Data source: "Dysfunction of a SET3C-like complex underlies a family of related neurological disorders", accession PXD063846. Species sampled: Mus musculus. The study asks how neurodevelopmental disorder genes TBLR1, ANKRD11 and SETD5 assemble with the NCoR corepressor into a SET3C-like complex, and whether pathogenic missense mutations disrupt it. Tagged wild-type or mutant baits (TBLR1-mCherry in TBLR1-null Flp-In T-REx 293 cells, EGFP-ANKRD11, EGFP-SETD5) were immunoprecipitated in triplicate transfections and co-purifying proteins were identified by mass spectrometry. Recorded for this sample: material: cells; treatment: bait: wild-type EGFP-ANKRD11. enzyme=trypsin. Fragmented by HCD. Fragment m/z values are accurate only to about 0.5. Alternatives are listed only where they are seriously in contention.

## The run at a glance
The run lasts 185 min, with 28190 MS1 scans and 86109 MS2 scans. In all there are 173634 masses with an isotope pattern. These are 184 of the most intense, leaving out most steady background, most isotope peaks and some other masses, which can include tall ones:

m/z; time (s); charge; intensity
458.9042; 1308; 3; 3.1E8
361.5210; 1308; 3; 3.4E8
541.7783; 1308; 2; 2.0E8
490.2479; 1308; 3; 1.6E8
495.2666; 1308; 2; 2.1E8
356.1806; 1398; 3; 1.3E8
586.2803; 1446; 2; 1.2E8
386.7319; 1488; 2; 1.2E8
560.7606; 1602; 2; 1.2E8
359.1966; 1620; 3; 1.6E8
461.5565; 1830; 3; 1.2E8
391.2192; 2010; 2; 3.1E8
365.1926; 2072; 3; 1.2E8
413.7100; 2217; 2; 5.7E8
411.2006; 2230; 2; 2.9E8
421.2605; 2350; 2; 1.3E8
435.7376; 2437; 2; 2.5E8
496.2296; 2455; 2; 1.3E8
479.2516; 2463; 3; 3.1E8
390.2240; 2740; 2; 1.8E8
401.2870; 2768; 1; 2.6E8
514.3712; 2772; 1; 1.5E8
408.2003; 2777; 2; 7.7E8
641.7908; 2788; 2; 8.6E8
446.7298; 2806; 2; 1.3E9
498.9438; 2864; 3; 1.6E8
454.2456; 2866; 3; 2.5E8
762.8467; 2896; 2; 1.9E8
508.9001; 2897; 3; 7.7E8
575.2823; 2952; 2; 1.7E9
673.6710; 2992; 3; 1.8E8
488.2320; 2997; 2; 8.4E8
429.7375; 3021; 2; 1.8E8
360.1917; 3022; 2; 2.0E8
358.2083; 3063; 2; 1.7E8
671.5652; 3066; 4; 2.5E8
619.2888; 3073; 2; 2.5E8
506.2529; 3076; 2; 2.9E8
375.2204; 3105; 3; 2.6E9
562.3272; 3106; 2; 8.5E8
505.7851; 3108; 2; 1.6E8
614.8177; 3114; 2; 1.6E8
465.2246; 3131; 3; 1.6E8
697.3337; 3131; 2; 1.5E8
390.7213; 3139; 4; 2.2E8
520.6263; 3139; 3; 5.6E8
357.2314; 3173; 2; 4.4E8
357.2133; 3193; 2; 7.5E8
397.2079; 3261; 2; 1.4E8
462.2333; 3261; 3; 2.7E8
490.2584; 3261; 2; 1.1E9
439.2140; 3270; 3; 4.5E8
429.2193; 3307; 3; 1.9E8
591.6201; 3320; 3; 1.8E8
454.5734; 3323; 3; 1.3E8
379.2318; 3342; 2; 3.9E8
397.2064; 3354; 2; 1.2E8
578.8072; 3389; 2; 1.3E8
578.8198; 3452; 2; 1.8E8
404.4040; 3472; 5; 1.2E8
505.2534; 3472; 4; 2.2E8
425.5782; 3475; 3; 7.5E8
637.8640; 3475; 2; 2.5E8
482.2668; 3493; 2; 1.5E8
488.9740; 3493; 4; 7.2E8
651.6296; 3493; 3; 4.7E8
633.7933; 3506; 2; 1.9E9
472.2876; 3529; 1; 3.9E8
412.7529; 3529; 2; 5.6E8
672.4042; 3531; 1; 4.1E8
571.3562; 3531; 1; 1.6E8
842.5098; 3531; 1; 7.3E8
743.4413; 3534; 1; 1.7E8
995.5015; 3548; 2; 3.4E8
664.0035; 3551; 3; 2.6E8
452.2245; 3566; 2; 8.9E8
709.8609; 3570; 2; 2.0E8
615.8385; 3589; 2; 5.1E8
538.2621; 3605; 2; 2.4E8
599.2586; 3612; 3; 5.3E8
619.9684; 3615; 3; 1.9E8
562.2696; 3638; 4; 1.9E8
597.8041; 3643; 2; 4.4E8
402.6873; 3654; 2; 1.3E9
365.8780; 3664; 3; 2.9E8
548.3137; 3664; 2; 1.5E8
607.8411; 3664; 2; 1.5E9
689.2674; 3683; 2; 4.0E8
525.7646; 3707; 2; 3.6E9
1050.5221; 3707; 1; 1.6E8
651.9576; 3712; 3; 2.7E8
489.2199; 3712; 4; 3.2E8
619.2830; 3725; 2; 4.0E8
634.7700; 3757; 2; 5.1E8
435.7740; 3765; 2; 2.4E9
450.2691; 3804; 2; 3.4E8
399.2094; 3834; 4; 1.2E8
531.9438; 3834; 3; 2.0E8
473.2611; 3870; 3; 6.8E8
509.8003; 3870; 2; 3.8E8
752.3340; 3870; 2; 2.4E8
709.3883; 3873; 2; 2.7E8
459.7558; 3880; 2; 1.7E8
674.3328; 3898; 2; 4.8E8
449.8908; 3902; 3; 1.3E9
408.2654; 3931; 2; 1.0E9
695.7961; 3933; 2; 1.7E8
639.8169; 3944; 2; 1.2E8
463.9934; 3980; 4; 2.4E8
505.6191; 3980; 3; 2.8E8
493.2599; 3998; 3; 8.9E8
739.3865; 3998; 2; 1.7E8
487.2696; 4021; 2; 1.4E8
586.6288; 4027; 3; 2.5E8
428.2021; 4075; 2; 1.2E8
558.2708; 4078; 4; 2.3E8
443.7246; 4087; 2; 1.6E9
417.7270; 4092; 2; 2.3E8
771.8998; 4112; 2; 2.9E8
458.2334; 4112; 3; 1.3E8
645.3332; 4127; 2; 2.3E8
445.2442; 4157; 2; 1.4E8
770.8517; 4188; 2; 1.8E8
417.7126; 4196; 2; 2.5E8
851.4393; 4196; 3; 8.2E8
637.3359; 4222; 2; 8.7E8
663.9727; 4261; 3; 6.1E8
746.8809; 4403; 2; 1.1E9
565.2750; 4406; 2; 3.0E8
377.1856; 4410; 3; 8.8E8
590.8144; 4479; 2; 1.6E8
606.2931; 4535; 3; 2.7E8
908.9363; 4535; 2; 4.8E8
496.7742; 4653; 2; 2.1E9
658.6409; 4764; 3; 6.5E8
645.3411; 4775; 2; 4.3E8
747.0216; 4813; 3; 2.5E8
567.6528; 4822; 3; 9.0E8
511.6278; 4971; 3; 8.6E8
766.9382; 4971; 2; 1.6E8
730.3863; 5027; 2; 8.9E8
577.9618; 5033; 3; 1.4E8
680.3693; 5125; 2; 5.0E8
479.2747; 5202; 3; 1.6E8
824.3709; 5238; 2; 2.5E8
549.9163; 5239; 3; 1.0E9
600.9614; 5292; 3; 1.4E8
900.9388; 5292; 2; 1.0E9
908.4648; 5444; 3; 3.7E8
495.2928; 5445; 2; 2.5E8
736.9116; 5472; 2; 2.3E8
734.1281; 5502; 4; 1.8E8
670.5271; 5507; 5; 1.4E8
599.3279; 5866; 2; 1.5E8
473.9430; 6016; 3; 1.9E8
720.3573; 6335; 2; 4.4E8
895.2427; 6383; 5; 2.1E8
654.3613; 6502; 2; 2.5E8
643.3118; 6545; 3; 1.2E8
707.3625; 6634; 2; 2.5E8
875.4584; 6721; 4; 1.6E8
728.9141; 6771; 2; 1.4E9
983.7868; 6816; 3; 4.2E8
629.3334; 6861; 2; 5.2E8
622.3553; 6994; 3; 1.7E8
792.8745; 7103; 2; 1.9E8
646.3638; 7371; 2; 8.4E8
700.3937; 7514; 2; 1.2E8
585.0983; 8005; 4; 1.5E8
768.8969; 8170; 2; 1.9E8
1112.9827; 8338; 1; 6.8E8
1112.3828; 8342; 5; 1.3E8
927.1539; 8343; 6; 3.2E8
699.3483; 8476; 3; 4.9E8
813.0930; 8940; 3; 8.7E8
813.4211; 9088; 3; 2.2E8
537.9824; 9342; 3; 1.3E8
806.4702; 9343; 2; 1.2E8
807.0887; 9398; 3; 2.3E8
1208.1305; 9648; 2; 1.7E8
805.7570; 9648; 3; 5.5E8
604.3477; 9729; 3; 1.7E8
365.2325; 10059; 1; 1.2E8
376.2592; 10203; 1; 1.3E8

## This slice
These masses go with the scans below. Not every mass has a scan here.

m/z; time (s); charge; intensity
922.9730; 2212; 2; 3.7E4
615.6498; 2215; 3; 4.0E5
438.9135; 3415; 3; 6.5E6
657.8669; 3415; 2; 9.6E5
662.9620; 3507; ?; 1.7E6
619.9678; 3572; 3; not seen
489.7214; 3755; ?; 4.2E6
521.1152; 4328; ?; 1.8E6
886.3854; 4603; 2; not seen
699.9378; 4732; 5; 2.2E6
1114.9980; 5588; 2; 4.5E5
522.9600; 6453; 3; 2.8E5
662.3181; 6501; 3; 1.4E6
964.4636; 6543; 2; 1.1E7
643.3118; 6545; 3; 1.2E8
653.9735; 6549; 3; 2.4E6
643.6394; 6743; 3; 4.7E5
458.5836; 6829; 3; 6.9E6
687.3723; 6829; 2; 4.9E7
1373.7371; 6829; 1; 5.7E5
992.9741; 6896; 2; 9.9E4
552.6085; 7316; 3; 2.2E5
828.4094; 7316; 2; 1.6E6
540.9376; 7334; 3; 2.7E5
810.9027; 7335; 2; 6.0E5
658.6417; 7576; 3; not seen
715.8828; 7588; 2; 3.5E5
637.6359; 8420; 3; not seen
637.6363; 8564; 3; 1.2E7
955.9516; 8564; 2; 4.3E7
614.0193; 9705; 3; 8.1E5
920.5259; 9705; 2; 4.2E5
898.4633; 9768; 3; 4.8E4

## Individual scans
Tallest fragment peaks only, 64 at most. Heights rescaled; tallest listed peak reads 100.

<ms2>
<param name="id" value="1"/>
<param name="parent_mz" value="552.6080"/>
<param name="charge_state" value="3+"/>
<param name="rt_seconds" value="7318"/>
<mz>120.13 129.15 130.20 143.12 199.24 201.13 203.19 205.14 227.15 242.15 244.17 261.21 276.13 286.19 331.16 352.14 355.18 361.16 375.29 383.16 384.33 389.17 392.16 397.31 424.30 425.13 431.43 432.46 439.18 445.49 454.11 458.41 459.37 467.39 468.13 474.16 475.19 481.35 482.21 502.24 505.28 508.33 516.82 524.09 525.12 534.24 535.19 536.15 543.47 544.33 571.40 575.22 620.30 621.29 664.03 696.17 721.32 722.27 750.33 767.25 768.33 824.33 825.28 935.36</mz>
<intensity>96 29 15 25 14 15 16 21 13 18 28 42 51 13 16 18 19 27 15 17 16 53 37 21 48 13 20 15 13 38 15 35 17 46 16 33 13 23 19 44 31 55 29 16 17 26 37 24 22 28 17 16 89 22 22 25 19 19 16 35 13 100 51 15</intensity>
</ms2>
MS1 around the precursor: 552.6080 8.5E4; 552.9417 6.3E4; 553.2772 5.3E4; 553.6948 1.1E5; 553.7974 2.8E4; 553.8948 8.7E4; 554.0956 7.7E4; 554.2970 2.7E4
Leading candidate: FGALLSDQGFDLMNK
Conf.: high, 99%
Fragment matches: imm. F at 120.13, b2 at 205.14, y2 at 261.21, b3 at 276.13, a4 at 361.16, b4 at 389.17, y3 at 392.16, b9 2+ at 445.49, b5 at 502.24, y4 at 505.28, y9 2+ at 534.24, y5 at 620.30, y5 iso1 at 621.29, y6-NH3 at 750.33, y6 at 767.25, y6 iso1 at 768.33, y7 at 824.33, y7 iso1 at 825.28, y8-NH3 at 935.36

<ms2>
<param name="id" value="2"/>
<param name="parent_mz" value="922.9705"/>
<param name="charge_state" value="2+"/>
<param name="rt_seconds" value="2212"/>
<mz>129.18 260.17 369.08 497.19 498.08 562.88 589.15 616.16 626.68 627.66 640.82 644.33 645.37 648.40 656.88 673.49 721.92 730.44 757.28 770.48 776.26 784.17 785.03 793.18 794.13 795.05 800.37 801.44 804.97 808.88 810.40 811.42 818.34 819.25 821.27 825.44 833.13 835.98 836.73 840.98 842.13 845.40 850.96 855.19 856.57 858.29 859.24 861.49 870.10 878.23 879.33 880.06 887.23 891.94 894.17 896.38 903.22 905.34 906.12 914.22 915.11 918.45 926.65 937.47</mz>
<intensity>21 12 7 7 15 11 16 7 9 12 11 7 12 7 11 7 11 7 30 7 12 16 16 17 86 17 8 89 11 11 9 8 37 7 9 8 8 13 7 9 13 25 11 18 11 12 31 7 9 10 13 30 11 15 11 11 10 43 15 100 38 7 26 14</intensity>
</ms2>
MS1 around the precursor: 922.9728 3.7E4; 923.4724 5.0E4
Leading candidate: EEKEQLSAERQEQIK
Conf.: high, 98%
Fragment matches: y2 at 260.17, b3-H2O at 369.08, b4-H2O at 498.08, a5 at 616.16, b5 at 644.33, y5 at 645.37, b6 at 757.28, y13 2+ at 794.13, y6 at 801.44, precursor-H2O 2+ at 914.22

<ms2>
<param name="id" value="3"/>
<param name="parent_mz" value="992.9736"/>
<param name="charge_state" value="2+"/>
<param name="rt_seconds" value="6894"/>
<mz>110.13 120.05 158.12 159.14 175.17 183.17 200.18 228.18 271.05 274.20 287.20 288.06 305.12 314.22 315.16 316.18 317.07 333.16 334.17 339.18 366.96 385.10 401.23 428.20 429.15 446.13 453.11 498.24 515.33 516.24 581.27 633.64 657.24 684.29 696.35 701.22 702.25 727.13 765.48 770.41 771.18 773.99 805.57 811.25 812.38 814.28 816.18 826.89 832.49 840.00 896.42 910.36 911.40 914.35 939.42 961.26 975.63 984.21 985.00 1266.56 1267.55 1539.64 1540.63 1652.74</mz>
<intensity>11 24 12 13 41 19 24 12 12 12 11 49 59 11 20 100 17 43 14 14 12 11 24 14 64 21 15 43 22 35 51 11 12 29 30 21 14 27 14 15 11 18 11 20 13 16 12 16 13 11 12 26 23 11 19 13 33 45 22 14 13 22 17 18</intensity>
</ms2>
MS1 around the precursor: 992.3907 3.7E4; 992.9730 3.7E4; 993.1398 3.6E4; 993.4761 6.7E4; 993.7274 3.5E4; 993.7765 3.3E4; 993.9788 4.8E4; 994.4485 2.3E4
Leading candidate: no confident match

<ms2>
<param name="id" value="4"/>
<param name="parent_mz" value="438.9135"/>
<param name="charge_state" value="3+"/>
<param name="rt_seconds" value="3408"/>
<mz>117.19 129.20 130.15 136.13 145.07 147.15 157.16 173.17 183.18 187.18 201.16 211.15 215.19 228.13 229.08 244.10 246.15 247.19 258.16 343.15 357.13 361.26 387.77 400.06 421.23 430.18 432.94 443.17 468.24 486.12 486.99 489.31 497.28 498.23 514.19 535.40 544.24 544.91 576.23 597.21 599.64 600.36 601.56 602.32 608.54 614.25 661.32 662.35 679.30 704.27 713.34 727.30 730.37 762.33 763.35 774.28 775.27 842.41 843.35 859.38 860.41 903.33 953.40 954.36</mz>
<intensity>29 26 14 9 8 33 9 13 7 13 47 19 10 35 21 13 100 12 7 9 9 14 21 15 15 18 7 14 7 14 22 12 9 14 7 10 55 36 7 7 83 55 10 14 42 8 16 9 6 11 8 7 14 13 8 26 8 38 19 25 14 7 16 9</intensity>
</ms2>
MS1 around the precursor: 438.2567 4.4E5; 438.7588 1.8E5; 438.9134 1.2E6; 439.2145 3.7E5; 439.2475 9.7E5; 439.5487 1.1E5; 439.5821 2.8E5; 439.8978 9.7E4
Leading candidate: VQDIEQLKDVK
Conf.: high, 99%
Fragment matches: y1 at 147.15, b2-NH3 at 211.15, b2 at 228.13, y2 at 246.15, b3 at 343.15, y3 at 361.26, y7 2+ at 430.18, precursor-H2O 3+ at 432.94, y8 2+ at 486.99, y4 at 489.31, b9 2+ or y9-H2O 2+ at 535.40, y9 2+ at 544.24, y5 at 602.32, y10 2+ at 608.54, b6 at 713.34, y6 at 730.37, y7 at 859.38, y7 iso1 at 860.41

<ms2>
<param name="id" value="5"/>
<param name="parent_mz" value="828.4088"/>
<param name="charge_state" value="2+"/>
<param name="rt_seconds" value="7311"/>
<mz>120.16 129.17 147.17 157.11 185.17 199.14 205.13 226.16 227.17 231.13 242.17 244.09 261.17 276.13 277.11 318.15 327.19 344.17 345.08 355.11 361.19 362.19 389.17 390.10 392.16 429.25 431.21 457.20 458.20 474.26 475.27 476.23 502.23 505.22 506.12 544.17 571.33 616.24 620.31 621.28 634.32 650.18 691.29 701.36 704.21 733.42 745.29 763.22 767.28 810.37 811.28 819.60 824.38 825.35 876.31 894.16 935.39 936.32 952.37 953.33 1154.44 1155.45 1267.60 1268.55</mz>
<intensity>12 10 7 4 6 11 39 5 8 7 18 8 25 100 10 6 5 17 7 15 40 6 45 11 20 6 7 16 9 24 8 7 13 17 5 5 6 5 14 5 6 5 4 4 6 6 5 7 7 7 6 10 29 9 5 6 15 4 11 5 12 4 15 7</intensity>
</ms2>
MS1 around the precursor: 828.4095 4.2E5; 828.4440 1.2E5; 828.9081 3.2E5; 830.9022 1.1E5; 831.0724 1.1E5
The same neutral mass as scan 1, in a different charge state and at about the same time. Recurring here: scan 1's b4, b5, y2, y3, y4, y5, y6 and y7.
Leading candidate: FGALLSDQGFDLMNK
Conf.: high, 99%
Fragment matches: y1-H2O at 129.17, y1 at 147.17, b2 at 205.13, y2-NH3 at 244.09, y2 at 261.17, b3 at 276.13, a4 at 361.19, b4 at 389.17, b4 iso1 at 390.10, y3 at 392.16, a5 at 474.26, b5 at 502.23, y4 at 505.22, y4 iso1 at 506.12, b6-H2O at 571.33, y5 at 620.31, y5 iso1 at 621.28, y11 2+ at 634.32, b7 at 704.21, y6 at 767.28, precursor-H2O 2+ at 819.60, y7 at 824.38, y7 iso1 at 825.35, y8-NH3 at 935.39, y8-NH3 iso1 at 936.32, y8 at 952.37, y8 iso1 at 953.33, y10 at 1154.44, y10 iso1 at 1155.45, y11 at 1267.60, y11 iso1 at 1268.55

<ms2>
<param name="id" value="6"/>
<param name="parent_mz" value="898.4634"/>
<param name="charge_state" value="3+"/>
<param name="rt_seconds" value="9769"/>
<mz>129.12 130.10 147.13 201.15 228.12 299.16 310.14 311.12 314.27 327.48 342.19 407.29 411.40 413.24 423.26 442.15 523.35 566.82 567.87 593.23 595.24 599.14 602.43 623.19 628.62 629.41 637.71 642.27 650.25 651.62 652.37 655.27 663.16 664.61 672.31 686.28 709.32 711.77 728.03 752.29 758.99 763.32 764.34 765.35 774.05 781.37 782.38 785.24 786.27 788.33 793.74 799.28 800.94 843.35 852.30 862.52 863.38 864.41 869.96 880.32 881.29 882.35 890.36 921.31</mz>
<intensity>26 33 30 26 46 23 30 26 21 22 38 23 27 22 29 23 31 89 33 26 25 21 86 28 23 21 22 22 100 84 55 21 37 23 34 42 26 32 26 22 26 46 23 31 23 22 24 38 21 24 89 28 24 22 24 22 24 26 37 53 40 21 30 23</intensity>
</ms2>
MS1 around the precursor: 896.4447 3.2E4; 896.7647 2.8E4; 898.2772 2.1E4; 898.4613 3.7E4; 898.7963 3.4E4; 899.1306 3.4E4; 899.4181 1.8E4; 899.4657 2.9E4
Leading candidate: AGSGGVQEDALM[Oxidation]AVSTLVEVLGGEFLK
Conf.: fairly high, 90%
Fragment matches: b2 or y1-H2O at 129.12, y1 at 147.13, y3 at 407.29, y5 at 593.23, b13 2+ at 602.43, y6 at 650.25, b14 2+ at 651.62, b8 at 686.28, y7 at 763.32, y7 iso1 at 764.34, y15 2+ at 781.37, y8 at 862.52

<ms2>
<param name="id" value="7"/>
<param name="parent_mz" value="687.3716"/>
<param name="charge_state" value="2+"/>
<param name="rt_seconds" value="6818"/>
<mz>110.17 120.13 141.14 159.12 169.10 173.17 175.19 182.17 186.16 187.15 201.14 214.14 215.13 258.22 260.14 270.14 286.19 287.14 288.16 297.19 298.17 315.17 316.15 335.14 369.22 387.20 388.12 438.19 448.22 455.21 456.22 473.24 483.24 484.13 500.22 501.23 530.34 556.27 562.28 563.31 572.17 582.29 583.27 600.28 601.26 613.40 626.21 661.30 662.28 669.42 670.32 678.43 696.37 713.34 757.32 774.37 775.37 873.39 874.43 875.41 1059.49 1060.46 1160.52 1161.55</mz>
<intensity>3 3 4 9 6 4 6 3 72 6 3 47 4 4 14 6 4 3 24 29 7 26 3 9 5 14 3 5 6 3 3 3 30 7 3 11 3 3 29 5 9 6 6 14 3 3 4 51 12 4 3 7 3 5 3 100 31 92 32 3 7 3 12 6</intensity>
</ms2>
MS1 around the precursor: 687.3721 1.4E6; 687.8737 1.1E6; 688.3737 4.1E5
Leading candidate: NVTWVIVNLC[Carbamidomethyl]R
Conf.: high, 99%
Fragment matches: imm. W at 159.12, y1 at 175.19, a2 at 186.16, b2 at 214.14, b3-H2O at 297.19, b3 at 315.17, y2 at 335.14, y3 at 448.22, a4 at 473.24, b4-H2O at 483.24, b4 at 501.23, y8 2+ at 530.34, y4 at 562.28, y4 iso1 at 563.31, b5-H2O at 582.29, b5-NH3 at 583.27, b5 at 600.28, b5 iso1 at 601.26, y5 at 661.30, y5 iso1 at 662.28, precursor-H2O 2+ at 678.43, b6-NH3 at 696.37, b6 at 713.34, y6-NH3 at 757.32, y6 at 774.37, y6 iso1 at 775.37, y7 at 873.39, y7 iso1 at 874.43, y8 at 1059.49, y8 iso1 at 1060.46, y9 at 1160.52, y9 iso1 at 1161.55

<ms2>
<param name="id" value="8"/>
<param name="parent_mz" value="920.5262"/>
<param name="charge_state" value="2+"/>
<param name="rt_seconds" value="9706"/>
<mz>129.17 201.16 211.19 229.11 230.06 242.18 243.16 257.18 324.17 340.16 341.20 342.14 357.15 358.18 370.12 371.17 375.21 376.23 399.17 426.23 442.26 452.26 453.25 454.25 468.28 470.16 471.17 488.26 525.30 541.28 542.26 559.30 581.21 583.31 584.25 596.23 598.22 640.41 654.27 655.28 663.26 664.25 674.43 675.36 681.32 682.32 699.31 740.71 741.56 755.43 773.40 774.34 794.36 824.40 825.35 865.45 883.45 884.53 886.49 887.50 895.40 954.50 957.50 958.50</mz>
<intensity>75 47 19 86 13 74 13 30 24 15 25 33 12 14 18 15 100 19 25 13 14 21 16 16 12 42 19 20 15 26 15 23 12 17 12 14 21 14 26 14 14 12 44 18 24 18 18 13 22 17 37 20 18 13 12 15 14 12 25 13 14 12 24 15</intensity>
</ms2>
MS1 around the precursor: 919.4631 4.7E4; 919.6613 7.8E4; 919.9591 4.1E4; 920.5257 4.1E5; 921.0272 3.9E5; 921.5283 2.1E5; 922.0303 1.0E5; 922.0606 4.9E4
Leading candidate: EVIQQTLAAIVDAIKLD
Conf.: high, 99%
Fragment matches: a2 at 201.16, b2 at 229.11, b3-H2O at 324.17, b3 at 342.14, y3-H2O at 357.15, y3-NH3 at 358.18, y3 at 375.21, y3 iso1 at 376.23, a4 at 442.26, b4-H2O at 452.26, b4 at 470.16, y4 at 488.26, y5-H2O at 541.28, y5 at 559.30, b5-NH3 at 581.21, b5 at 598.22, y6 at 674.43, y6 iso1 at 675.36, b6-H2O at 681.32, b6 at 699.31, y7-H2O at 755.43, y7 at 773.40, y7 iso1 at 774.34, b7-H2O at 794.36, b8-H2O at 865.45, b8 at 883.45, y8 at 886.49, y8 iso1 at 887.50, b9 at 954.50, y9 at 957.50, y9 iso1 at 958.50

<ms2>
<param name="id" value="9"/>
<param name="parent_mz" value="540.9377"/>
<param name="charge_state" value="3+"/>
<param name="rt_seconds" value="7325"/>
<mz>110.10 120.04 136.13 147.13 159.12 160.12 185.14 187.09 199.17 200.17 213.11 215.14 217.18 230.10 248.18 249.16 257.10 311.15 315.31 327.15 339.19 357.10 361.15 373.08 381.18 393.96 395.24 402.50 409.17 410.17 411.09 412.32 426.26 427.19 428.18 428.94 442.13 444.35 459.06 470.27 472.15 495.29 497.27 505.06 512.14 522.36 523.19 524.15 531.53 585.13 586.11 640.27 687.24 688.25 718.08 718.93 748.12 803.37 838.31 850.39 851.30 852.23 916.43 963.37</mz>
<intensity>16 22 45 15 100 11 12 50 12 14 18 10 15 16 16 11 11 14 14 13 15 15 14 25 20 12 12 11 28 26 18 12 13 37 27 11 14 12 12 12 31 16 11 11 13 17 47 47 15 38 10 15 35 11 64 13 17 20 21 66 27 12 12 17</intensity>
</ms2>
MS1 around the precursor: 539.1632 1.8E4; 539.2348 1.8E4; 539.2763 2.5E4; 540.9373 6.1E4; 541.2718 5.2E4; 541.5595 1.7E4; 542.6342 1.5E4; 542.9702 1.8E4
Leading candidate: SVPDC[Carbamidomethyl]VLYYYLTK
Conf.: high, 99%
Fragment matches: imm. Y at 136.13, y1 at 147.13, a2 at 159.12, b2 at 187.09, y2 at 248.18, y3 at 361.15, y5 at 687.24, y5 iso1 at 688.25, y11 2+ at 718.08, y6 at 850.39, y6 iso1 at 851.30, y7 at 963.37

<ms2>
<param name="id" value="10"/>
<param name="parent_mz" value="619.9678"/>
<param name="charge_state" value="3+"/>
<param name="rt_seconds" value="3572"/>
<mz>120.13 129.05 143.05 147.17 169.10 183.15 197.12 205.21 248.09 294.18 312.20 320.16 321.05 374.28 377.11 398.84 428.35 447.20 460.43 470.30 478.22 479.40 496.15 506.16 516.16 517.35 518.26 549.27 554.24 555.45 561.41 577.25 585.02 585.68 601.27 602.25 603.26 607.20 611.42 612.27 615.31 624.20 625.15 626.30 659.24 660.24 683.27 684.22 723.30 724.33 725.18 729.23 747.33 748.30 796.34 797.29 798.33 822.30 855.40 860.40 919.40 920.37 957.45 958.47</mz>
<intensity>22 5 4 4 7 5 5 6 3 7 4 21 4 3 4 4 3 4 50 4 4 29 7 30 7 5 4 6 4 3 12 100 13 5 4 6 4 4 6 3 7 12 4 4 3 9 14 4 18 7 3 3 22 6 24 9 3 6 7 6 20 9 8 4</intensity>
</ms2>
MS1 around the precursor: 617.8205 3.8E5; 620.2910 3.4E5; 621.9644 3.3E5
Leading candidate: no reliable match

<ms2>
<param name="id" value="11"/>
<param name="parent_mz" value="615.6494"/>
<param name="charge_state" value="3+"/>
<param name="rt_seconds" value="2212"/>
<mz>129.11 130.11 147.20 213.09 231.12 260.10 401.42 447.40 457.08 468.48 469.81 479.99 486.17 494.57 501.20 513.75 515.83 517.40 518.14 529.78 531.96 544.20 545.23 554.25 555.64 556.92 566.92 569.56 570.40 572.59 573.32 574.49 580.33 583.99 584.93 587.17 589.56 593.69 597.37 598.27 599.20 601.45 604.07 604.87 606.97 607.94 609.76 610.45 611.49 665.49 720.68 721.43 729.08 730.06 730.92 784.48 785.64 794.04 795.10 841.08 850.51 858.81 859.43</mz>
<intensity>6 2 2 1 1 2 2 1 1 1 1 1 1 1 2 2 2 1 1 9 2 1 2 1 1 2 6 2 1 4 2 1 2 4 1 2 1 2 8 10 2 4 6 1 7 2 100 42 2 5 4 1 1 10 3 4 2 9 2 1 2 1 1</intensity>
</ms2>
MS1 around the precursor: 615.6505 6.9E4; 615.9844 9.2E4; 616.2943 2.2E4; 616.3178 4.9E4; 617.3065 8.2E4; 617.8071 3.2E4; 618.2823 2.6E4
Leading candidate: EEKEQLSAERQEQIK
Conf.: high, 99%
Fragment matches: y1-H2O at 129.11, y1 at 147.20, b9-H2O 2+ at 513.75, y13 3+ at 529.78, y10 2+ at 601.45, precursor-H2O 3+ at 609.76, y11 2+ at 665.49, y12 2+ at 730.06, y13 2+ at 794.04

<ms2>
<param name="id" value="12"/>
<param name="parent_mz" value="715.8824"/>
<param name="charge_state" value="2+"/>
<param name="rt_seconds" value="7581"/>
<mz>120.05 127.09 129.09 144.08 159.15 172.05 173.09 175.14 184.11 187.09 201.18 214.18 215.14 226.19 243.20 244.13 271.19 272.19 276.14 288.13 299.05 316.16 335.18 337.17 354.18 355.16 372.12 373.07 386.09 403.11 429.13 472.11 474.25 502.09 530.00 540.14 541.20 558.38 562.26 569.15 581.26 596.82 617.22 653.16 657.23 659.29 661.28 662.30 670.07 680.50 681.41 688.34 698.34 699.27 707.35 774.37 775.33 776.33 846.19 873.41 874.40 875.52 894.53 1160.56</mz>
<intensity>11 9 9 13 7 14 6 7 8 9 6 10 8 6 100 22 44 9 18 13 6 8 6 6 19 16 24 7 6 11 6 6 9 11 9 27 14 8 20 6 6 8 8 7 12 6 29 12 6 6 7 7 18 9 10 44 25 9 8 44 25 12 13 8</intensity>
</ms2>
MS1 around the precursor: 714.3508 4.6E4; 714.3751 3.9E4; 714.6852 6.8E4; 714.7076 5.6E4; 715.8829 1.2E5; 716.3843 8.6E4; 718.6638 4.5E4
Relative to scan 7, this peptide measures about 57.02 Da heavier. The peaks in common include that scan's y1, y2, y4, y5, y6, y7 and y9. Shifted by that mass: scan 7's b2 to 271.19, b3 to 372.12, b5 to 657.23.
Leading candidate: [Carbamidomethyl]-NVTWVIVNLC[Carbamidomethyl]R
Conf.: medium, 75%
Fragment matches: a1 at 144.08, imm. W at 159.15, b1 at 172.05, y1 at 175.14, a2 at 243.20, b2 at 271.19, y2 at 335.18, b3-H2O at 354.18, b3 at 372.12, b3 iso1 at 373.07, b4-H2O at 540.14, y4 at 562.26, b5 at 657.23, y5 at 661.28, y5 iso1 at 662.30, y6 at 774.37, y6 iso1 at 775.33, y7 at 873.41, y7 iso1 at 874.40, y9 at 1160.56

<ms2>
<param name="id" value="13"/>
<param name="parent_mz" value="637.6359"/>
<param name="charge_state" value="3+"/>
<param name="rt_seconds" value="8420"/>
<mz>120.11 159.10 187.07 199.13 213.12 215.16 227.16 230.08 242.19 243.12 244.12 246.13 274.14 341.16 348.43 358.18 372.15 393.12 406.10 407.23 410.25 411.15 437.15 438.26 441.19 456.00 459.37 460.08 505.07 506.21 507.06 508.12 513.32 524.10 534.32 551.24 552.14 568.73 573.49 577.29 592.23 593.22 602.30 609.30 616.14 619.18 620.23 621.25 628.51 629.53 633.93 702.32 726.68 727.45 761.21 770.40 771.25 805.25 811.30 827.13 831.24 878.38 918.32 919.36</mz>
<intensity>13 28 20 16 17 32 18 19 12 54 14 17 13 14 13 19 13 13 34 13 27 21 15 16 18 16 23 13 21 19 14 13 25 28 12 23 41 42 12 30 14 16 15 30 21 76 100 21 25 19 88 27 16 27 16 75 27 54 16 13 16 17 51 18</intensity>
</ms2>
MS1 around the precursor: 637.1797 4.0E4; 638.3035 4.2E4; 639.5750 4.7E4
Leading candidate: [Gln->pyro-Glu]-QFISWLQDVDDKYDR
Conf.: high, 99%
Fragment matches: imm. F at 120.11, imm. W at 159.10, b3 at 372.15, b4-H2O at 441.19, y7 2+ at 456.00, b4 at 459.37, y8 2+ at 513.32, y9 2+ at 577.29, y10 2+ at 633.93, y12 2+ at 770.40, y6 at 811.30, y13 2+ at 827.13

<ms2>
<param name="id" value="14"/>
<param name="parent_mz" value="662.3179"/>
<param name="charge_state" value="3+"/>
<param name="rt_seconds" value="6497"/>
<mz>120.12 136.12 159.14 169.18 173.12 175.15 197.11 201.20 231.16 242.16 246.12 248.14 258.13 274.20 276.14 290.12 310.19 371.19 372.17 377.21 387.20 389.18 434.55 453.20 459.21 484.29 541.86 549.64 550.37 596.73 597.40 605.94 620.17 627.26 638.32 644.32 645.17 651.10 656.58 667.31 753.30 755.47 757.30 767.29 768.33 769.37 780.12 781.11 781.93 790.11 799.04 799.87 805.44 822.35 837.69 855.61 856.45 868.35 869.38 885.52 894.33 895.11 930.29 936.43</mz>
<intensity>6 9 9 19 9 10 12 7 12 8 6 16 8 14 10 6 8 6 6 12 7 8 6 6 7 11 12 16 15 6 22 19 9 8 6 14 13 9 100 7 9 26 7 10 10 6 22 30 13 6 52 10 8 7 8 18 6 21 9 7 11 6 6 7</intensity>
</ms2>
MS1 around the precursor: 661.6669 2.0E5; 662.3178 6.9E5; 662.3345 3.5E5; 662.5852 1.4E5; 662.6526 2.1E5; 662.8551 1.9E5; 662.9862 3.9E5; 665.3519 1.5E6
Leading candidate: QFISWLQDVDDK[Carbamidomethyl]YDR
Conf.: fairly high, 90%
Fragment matches: imm. F at 120.12, imm. Y at 136.12, imm. W at 159.14, y1 at 175.15, a2 at 248.14, b2-H2O at 258.13, b2 at 276.14, y2 at 290.12, b3-H2O at 371.19, y5 2+ at 377.21, b3 at 389.18, y3 at 453.20, b4-NH3 at 459.21, y7 2+ at 484.29, y8 2+ at 541.86, b9-H2O 2+ at 550.37, y9 2+ at 605.94, y4 at 638.32, b5-H2O at 644.32, precursor-H2O 3+ at 656.58, y5 at 753.30, y11 2+ at 755.47, b12 2+ at 767.29, y12 2+ at 799.04, y13 2+ at 855.61, y6 at 868.35, y6 iso1 at 869.38, b7-H2O at 885.52

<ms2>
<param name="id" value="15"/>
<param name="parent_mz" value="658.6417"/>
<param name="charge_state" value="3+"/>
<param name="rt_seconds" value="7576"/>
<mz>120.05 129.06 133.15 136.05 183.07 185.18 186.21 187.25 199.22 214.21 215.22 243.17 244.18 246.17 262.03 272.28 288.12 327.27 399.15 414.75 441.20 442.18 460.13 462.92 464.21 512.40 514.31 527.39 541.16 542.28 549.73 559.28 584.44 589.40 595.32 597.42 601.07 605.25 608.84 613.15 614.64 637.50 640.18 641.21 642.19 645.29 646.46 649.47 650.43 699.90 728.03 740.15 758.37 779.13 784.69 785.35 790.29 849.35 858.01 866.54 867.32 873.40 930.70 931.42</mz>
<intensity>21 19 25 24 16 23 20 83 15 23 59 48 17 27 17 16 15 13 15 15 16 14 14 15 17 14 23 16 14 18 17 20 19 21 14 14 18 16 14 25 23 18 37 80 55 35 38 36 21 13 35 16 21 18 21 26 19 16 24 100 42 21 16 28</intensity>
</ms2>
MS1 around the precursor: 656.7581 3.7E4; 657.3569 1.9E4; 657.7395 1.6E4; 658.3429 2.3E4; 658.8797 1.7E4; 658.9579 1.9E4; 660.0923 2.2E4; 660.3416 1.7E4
Leading candidate: not identified

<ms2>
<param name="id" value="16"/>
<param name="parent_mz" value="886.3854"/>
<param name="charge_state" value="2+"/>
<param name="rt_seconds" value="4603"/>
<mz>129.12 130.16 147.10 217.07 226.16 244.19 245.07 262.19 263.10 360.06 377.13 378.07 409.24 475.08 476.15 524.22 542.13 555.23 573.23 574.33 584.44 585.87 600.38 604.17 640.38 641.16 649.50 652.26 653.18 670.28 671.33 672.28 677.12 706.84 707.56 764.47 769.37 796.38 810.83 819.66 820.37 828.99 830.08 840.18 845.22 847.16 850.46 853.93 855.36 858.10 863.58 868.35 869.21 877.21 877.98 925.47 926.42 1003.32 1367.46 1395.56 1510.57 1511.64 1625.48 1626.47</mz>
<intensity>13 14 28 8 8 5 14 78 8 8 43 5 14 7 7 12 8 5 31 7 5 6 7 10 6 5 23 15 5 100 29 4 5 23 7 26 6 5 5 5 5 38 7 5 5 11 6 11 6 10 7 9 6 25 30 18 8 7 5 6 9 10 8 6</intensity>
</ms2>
Leading candidate: DEDDEQDRVPPVDDK
Conf.: high, 99%
Fragment matches: y1-H2O at 129.12, y1 at 147.10, a2 at 217.07, y2-H2O at 244.19, b2 at 245.07, y2 at 262.19, b3 at 360.06, y3 at 377.13, y3 iso1 at 378.07, b4 at 475.08, y5-H2O at 555.23, y5 at 573.23, y5 iso1 at 574.33, b10 2+ at 600.38, b5 at 604.17, y11 2+ at 649.50, y6-H2O at 652.26, y6-H2O iso1 at 653.18, y6 at 670.28, y6 iso1 at 671.33, y12 2+ at 706.84, y13 2+ at 764.47, y7 at 769.37, y14 2+ at 828.99, b7 at 847.16, precursor-H2O 2+ at 877.21, y8 at 925.47, y8 iso1 at 926.42, b8 at 1003.32, b13 at 1510.57, b13 iso1 at 1511.64, b14 at 1625.48, b14 iso1 at 1626.47

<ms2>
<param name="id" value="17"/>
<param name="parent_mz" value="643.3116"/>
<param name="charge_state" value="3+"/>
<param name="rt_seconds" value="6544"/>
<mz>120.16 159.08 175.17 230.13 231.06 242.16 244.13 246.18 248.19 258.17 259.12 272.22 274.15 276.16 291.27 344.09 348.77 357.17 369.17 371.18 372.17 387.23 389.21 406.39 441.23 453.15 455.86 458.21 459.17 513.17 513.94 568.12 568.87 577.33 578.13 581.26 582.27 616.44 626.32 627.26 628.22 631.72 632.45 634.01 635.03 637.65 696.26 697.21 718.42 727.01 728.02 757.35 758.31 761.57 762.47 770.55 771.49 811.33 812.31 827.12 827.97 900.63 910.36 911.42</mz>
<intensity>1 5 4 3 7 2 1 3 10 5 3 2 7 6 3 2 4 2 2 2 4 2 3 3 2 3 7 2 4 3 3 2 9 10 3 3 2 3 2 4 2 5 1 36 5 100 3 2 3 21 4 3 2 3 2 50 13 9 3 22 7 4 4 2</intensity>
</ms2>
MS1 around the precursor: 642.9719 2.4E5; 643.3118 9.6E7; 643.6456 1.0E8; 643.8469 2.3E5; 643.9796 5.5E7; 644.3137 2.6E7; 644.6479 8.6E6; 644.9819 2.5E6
Relative to scan 14, the neutral mass is about 57.02 Da lighter. Shared peaks include scan 14's b2, b3, y1 and y3. Moved by the same mass, divided by the ion's charge: scan 14's y4 to 581.26, y5 to 696.26, y6 to 811.33, y7 2+ to 455.86, y9 2+ to 577.33.
Leading candidate: QFISWLQDVDDKYDR
Conf.: high, 99%
Fragment matches: imm. W at 159.08, y1 at 175.17, a2 at 248.19, b2-H2O at 258.17, y2-H2O at 272.22, b2 at 276.16, b3-NH3 at 372.17, b3 at 389.21, y3 at 453.15, y7 2+ at 455.86, y9 2+ at 577.33, y4 at 581.26, y10 2+ at 634.01, precursor-H2O 3+ at 637.65, y5 at 696.26, y5 iso1 at 697.21, y11 2+ at 727.01, y12 2+ at 770.55, y6 at 811.33, y6 iso1 at 812.31, y13 2+ at 827.12, y14 2+ at 900.63, y7 at 910.36, y7 iso1 at 911.42

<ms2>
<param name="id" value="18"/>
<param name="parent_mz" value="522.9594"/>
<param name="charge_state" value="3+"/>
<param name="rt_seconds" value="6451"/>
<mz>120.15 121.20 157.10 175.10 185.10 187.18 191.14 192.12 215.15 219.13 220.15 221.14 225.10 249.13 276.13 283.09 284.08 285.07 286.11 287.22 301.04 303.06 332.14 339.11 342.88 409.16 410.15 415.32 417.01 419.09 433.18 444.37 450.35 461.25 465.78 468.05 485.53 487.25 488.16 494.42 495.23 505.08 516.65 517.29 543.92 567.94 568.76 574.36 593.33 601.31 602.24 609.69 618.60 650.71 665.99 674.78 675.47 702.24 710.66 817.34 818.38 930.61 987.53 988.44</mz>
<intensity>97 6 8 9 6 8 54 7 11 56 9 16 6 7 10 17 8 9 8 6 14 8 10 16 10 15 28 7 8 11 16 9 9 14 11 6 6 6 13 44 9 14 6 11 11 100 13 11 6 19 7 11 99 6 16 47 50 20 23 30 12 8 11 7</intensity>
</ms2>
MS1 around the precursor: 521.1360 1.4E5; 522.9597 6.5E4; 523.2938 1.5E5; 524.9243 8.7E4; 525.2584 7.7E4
Leading candidate: FALTFGLDQIK[Carbamidomethyl]TR
Conf.: low, 45%
Alternative assignments: FALTFGLDQLK[Carbamidomethyl]TR [low, 45%]
Mass alone cannot separate the I and L versions.
Fragment matches for the first candidate: imm. F at 120.15, y1-H2O at 157.10, y1 at 175.10, a2 at 191.14, b2 at 219.13, y2 at 276.13, b3 at 332.14, y6 2+ at 409.16, b4-H2O at 415.32, b4 or b8 2+ at 433.18, y11 3+ at 450.35, y3 at 461.25, y7 2+ at 465.78, b9-H2O 2+ at 488.16, y8 2+ at 494.42, precursor-H2O 3+ at 517.29, y9 2+ at 567.94, y4 at 574.36, y10 2+ at 618.60, y11-H2O 2+ at 665.99, y11 2+ at 674.78, y5 at 702.24, y12 2+ at 710.66, y6 at 817.34, y6 iso1 at 818.38, y7 at 930.61, y8 at 987.53, y8 iso1 at 988.44

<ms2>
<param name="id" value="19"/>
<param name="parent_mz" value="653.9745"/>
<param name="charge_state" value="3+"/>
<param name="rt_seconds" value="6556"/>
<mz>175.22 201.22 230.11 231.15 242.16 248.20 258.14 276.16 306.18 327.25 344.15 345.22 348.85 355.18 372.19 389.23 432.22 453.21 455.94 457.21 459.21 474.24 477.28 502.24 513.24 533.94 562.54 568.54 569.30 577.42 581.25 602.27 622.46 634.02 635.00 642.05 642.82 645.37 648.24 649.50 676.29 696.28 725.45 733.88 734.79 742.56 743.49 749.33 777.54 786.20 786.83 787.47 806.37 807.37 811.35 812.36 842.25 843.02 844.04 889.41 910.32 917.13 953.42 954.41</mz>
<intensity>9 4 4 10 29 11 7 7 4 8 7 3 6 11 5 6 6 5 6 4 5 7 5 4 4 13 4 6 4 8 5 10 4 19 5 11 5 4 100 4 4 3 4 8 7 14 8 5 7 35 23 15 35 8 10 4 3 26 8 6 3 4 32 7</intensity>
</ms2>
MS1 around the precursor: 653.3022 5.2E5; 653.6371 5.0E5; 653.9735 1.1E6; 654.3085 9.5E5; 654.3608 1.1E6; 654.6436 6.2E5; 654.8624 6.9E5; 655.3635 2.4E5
Against scan 14, the neutral mass is about 25.03 Da lighter. The peaks in common include that scan's b2, b3, y1 and y3. Moved by the same mass, divided by the ion's charge: scan 14's y12 2+ to 786.20, y13 2+ to 843.02.
Leading candidate: QFISW[Dioxidation]LQDVDDKYDR
Conf.: fairly high, 90%
Fragment matches: y1 at 175.22, a2 at 248.20, b2-H2O at 258.14, b2 at 276.16, b3-NH3 at 372.19, b3 at 389.23, y3 at 453.21, y7 2+ at 455.94, y8 2+ at 513.24, y9 2+ at 577.42, y4 at 581.25, y10 2+ at 634.02, precursor-H2O 3+ at 648.24, b5-H2O at 676.29, y5 at 696.28, y11-H2O 2+ at 733.88, y12 2+ at 786.20, y6 at 811.35, y6 iso1 at 812.36, y13 2+ at 843.02, y7 at 910.32

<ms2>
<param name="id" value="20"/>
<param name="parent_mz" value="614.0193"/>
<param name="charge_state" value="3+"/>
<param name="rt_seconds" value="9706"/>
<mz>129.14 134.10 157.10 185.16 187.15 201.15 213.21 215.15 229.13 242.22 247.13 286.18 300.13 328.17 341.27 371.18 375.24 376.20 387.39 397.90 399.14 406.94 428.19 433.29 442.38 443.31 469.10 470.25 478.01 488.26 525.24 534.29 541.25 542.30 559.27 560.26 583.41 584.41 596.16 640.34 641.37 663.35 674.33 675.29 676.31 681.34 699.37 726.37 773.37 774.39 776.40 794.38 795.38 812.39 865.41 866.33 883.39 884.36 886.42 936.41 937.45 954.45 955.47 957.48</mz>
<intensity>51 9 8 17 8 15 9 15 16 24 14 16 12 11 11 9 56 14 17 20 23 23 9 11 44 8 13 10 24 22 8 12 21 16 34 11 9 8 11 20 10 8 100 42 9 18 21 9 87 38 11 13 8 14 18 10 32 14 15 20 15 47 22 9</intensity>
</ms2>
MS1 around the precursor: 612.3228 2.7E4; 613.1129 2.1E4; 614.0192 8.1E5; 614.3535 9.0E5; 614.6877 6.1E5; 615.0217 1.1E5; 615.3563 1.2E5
The same neutral mass as scan 8, at another charge and at about the same time. Recurring here: scan 8's b9, y3, y4, y5, y6, y7, y8 and y9.
Leading candidate: EVIQQTLAAIVDAIKLD
Conf.: high, 99%
Fragment matches: y1 at 134.10, a2 at 201.15, b2 or y2-H2O at 229.13, y2 at 247.13, y3 at 375.24, y3 iso1 at 376.20, y7 2+ at 387.39, b8-H2O 2+ at 433.29, b8 2+ at 442.38, b9 2+ at 478.01, y4 at 488.26, b10 2+ at 534.29, y5-H2O at 541.25, y5 at 559.27, y5 iso1 at 560.26, y6 at 674.33, y6 iso1 at 675.29, b6-H2O at 681.34, b6 at 699.37, y7 at 773.37, y7 iso1 at 774.39, b7-H2O at 794.38, b7 at 812.39, b8-H2O at 865.41, b8-H2O iso1 at 866.33, b8 at 883.39, b8 iso1 at 884.36, y8 at 886.42, b9 at 954.45, b9 iso1 at 955.47, y9 at 957.48

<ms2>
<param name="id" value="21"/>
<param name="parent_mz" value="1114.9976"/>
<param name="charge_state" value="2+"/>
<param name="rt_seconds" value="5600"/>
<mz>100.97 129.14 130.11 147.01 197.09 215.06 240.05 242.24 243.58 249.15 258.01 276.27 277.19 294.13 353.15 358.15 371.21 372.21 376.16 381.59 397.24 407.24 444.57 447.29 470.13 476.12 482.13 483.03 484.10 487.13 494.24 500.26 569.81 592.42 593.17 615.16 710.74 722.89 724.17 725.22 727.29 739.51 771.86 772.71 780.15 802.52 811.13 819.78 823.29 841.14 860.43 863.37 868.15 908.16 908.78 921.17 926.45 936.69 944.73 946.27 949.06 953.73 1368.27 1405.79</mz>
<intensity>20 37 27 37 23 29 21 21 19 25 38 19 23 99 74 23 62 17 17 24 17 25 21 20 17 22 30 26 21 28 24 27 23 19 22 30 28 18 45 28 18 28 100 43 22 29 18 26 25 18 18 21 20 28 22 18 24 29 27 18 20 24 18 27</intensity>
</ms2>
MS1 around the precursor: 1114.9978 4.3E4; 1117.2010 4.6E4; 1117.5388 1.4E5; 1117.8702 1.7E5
Leading candidate: ELQENQDEIENM[Oxidation]MNSIFK isolated at M+1
Conf.: fairly high, 85%
Alternative assignments: ELQENQDEIENMM[Oxidation]NSIFK isolated at M+1 [very low, 5%]
The site of the modification is ambiguous.
Fragment matches for the first candidate: y1-H2O at 129.14, y1 at 147.01, a2 at 215.06, y2-H2O at 276.27, y2-NH3 at 277.19, y2 at 294.13, b3-H2O at 353.15, b3 at 371.21, b3 iso1 at 372.21, y3 at 407.24, b4-H2O at 482.13, y4 at 494.24, b4 at 500.26, b6-H2O at 724.17, y6 at 739.51

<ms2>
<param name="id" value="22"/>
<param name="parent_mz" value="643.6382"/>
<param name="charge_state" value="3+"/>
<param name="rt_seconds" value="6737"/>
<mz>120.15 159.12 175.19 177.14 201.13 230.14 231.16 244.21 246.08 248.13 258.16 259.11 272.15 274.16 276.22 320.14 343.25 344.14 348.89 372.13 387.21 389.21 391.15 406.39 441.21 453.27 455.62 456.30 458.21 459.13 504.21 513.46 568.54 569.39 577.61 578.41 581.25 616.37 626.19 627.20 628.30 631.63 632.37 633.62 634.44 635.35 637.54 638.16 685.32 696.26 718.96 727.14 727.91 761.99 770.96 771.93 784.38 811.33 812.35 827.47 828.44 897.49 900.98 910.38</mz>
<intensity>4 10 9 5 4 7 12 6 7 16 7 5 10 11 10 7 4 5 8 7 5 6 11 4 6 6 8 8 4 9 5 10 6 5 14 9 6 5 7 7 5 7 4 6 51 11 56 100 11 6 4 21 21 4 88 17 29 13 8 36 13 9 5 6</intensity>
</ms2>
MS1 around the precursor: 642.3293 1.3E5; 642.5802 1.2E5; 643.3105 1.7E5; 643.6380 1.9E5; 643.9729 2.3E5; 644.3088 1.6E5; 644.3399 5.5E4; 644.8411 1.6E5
Relative to scan 17, this peptide measures about 0.98 Da heavier. Recurring here: that scan's y6, y7, y7 2+, y9 2+, y10 2+, y12 2+, y13 2+ and y14 2+.
Leading candidate: QFISWLQ[Deamidated]DVDDKYDR
Conf.: fairly high, 95%
Fragment matches: imm. F at 120.15, imm. W at 159.12, y1 at 175.19, a2 at 248.13, b2-H2O at 258.16, y2-H2O at 272.15, b2 at 276.22, y5 2+ at 348.89, b3 at 389.21, y3 at 453.27, y7 2+ at 455.62, b4-H2O at 458.21, b4-NH3 at 459.13, y8 2+ at 513.46, y9 2+ at 577.61, y4 at 581.25, y10 2+ at 634.44, precursor-H2O 3+ at 637.54, y5 at 696.26, y12 2+ at 770.96, y6 at 811.33, y6 iso1 at 812.35, y13 2+ at 827.47, y14 2+ at 900.98, y7 at 910.38

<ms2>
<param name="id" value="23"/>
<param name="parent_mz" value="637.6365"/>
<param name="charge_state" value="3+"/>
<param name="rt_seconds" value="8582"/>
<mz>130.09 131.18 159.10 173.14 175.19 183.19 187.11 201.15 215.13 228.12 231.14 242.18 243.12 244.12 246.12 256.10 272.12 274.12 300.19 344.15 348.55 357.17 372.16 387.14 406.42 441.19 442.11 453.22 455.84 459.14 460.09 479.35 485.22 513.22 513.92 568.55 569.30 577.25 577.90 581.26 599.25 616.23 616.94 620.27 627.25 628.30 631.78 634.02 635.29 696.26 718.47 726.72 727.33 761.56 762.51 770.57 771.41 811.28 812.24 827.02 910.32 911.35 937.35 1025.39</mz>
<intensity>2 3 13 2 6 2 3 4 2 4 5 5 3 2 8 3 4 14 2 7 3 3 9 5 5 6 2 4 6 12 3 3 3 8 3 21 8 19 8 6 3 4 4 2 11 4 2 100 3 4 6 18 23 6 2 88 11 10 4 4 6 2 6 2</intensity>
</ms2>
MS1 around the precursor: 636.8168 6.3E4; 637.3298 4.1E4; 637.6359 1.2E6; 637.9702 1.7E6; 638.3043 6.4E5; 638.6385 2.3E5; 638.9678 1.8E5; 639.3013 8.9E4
Same precursor as scan 13, but 3 min later. The peaks in common include that scan's b4, y6, y7 2+, y8 2+, y9 2+, y10 2+, y12 2+ and y13 2+.
Leading candidate: [Gln->pyro-Glu]-QFISWLQDVDDKYDR
Conf.: high, 99%
Fragment matches: imm. W at 159.10, y1 at 175.19, a2 at 231.14, y2-H2O at 272.12, a3 at 344.15, b3 at 372.16, b4-H2O at 441.19, y3 at 453.22, y7 2+ at 455.84, b4 at 459.14, b4 iso1 at 460.09, y8 2+ at 513.22, y9 2+ at 577.25, y4 at 581.26, b5-H2O at 627.25, y10 2+ at 634.02, y5 at 696.26, y11 2+ at 727.33, y12 2+ at 770.57, y6 at 811.28, y6 iso1 at 812.24, y13 2+ at 827.02, y7 at 910.32, y7 iso1 at 911.35, y8 at 1025.39

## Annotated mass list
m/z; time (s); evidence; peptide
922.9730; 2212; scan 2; EEKEQLSAERQEQIK
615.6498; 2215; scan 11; EEKEQLSAERQEQIK
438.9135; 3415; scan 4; VQDIEQLKDVK
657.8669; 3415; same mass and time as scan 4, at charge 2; VQDIEQLKDVK
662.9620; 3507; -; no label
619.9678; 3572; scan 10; no label
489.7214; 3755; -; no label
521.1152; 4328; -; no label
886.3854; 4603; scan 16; DEDDEQDRVPPVDDK
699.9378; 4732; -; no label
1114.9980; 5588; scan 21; ELQENQDEIENM[Oxidation]MNSIFK isolated at M+1 (site uncertain)
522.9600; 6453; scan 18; FALTFGLDQIK[Carbamidomethyl]TR (I or L uncertain)
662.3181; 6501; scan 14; QFISWLQDVDDK[Carbamidomethyl]YDR
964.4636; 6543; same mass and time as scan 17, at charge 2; QFISWLQDVDDKYDR
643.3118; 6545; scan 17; QFISWLQDVDDKYDR
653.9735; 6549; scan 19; QFISW[Dioxidation]LQDVDDKYDR
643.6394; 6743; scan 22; QFISWLQ[Deamidated]DVDDKYDR
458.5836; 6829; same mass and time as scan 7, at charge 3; NVTWVIVNLC[Carbamidomethyl]R
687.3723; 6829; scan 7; NVTWVIVNLC[Carbamidomethyl]R
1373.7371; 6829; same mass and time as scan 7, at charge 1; NVTWVIVNLC[Carbamidomethyl]R
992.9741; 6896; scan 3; no label
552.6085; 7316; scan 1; FGALLSDQGFDLMNK
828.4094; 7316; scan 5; FGALLSDQGFDLMNK
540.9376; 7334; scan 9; SVPDC[Carbamidomethyl]VLYYYLTK
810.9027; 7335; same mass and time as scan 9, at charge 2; SVPDC[Carbamidomethyl]VLYYYLTK
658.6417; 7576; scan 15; no label
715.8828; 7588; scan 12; [Carbamidomethyl]-NVTWVIVNLC[Carbamidomethyl]R (uncertain)
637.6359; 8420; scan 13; [Gln->pyro-Glu]-QFISWLQDVDDKYDR
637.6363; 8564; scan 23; [Gln->pyro-Glu]-QFISWLQDVDDKYDR
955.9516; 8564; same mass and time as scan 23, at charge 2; [Gln->pyro-Glu]-QFISWLQDVDDKYDR
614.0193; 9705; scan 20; EVIQQTLAAIVDAIKLD
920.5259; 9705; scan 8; EVIQQTLAAIVDAIKLD
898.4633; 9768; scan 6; AGSGGVQEDALM[Oxidation]AVSTLVEVLGGEFLK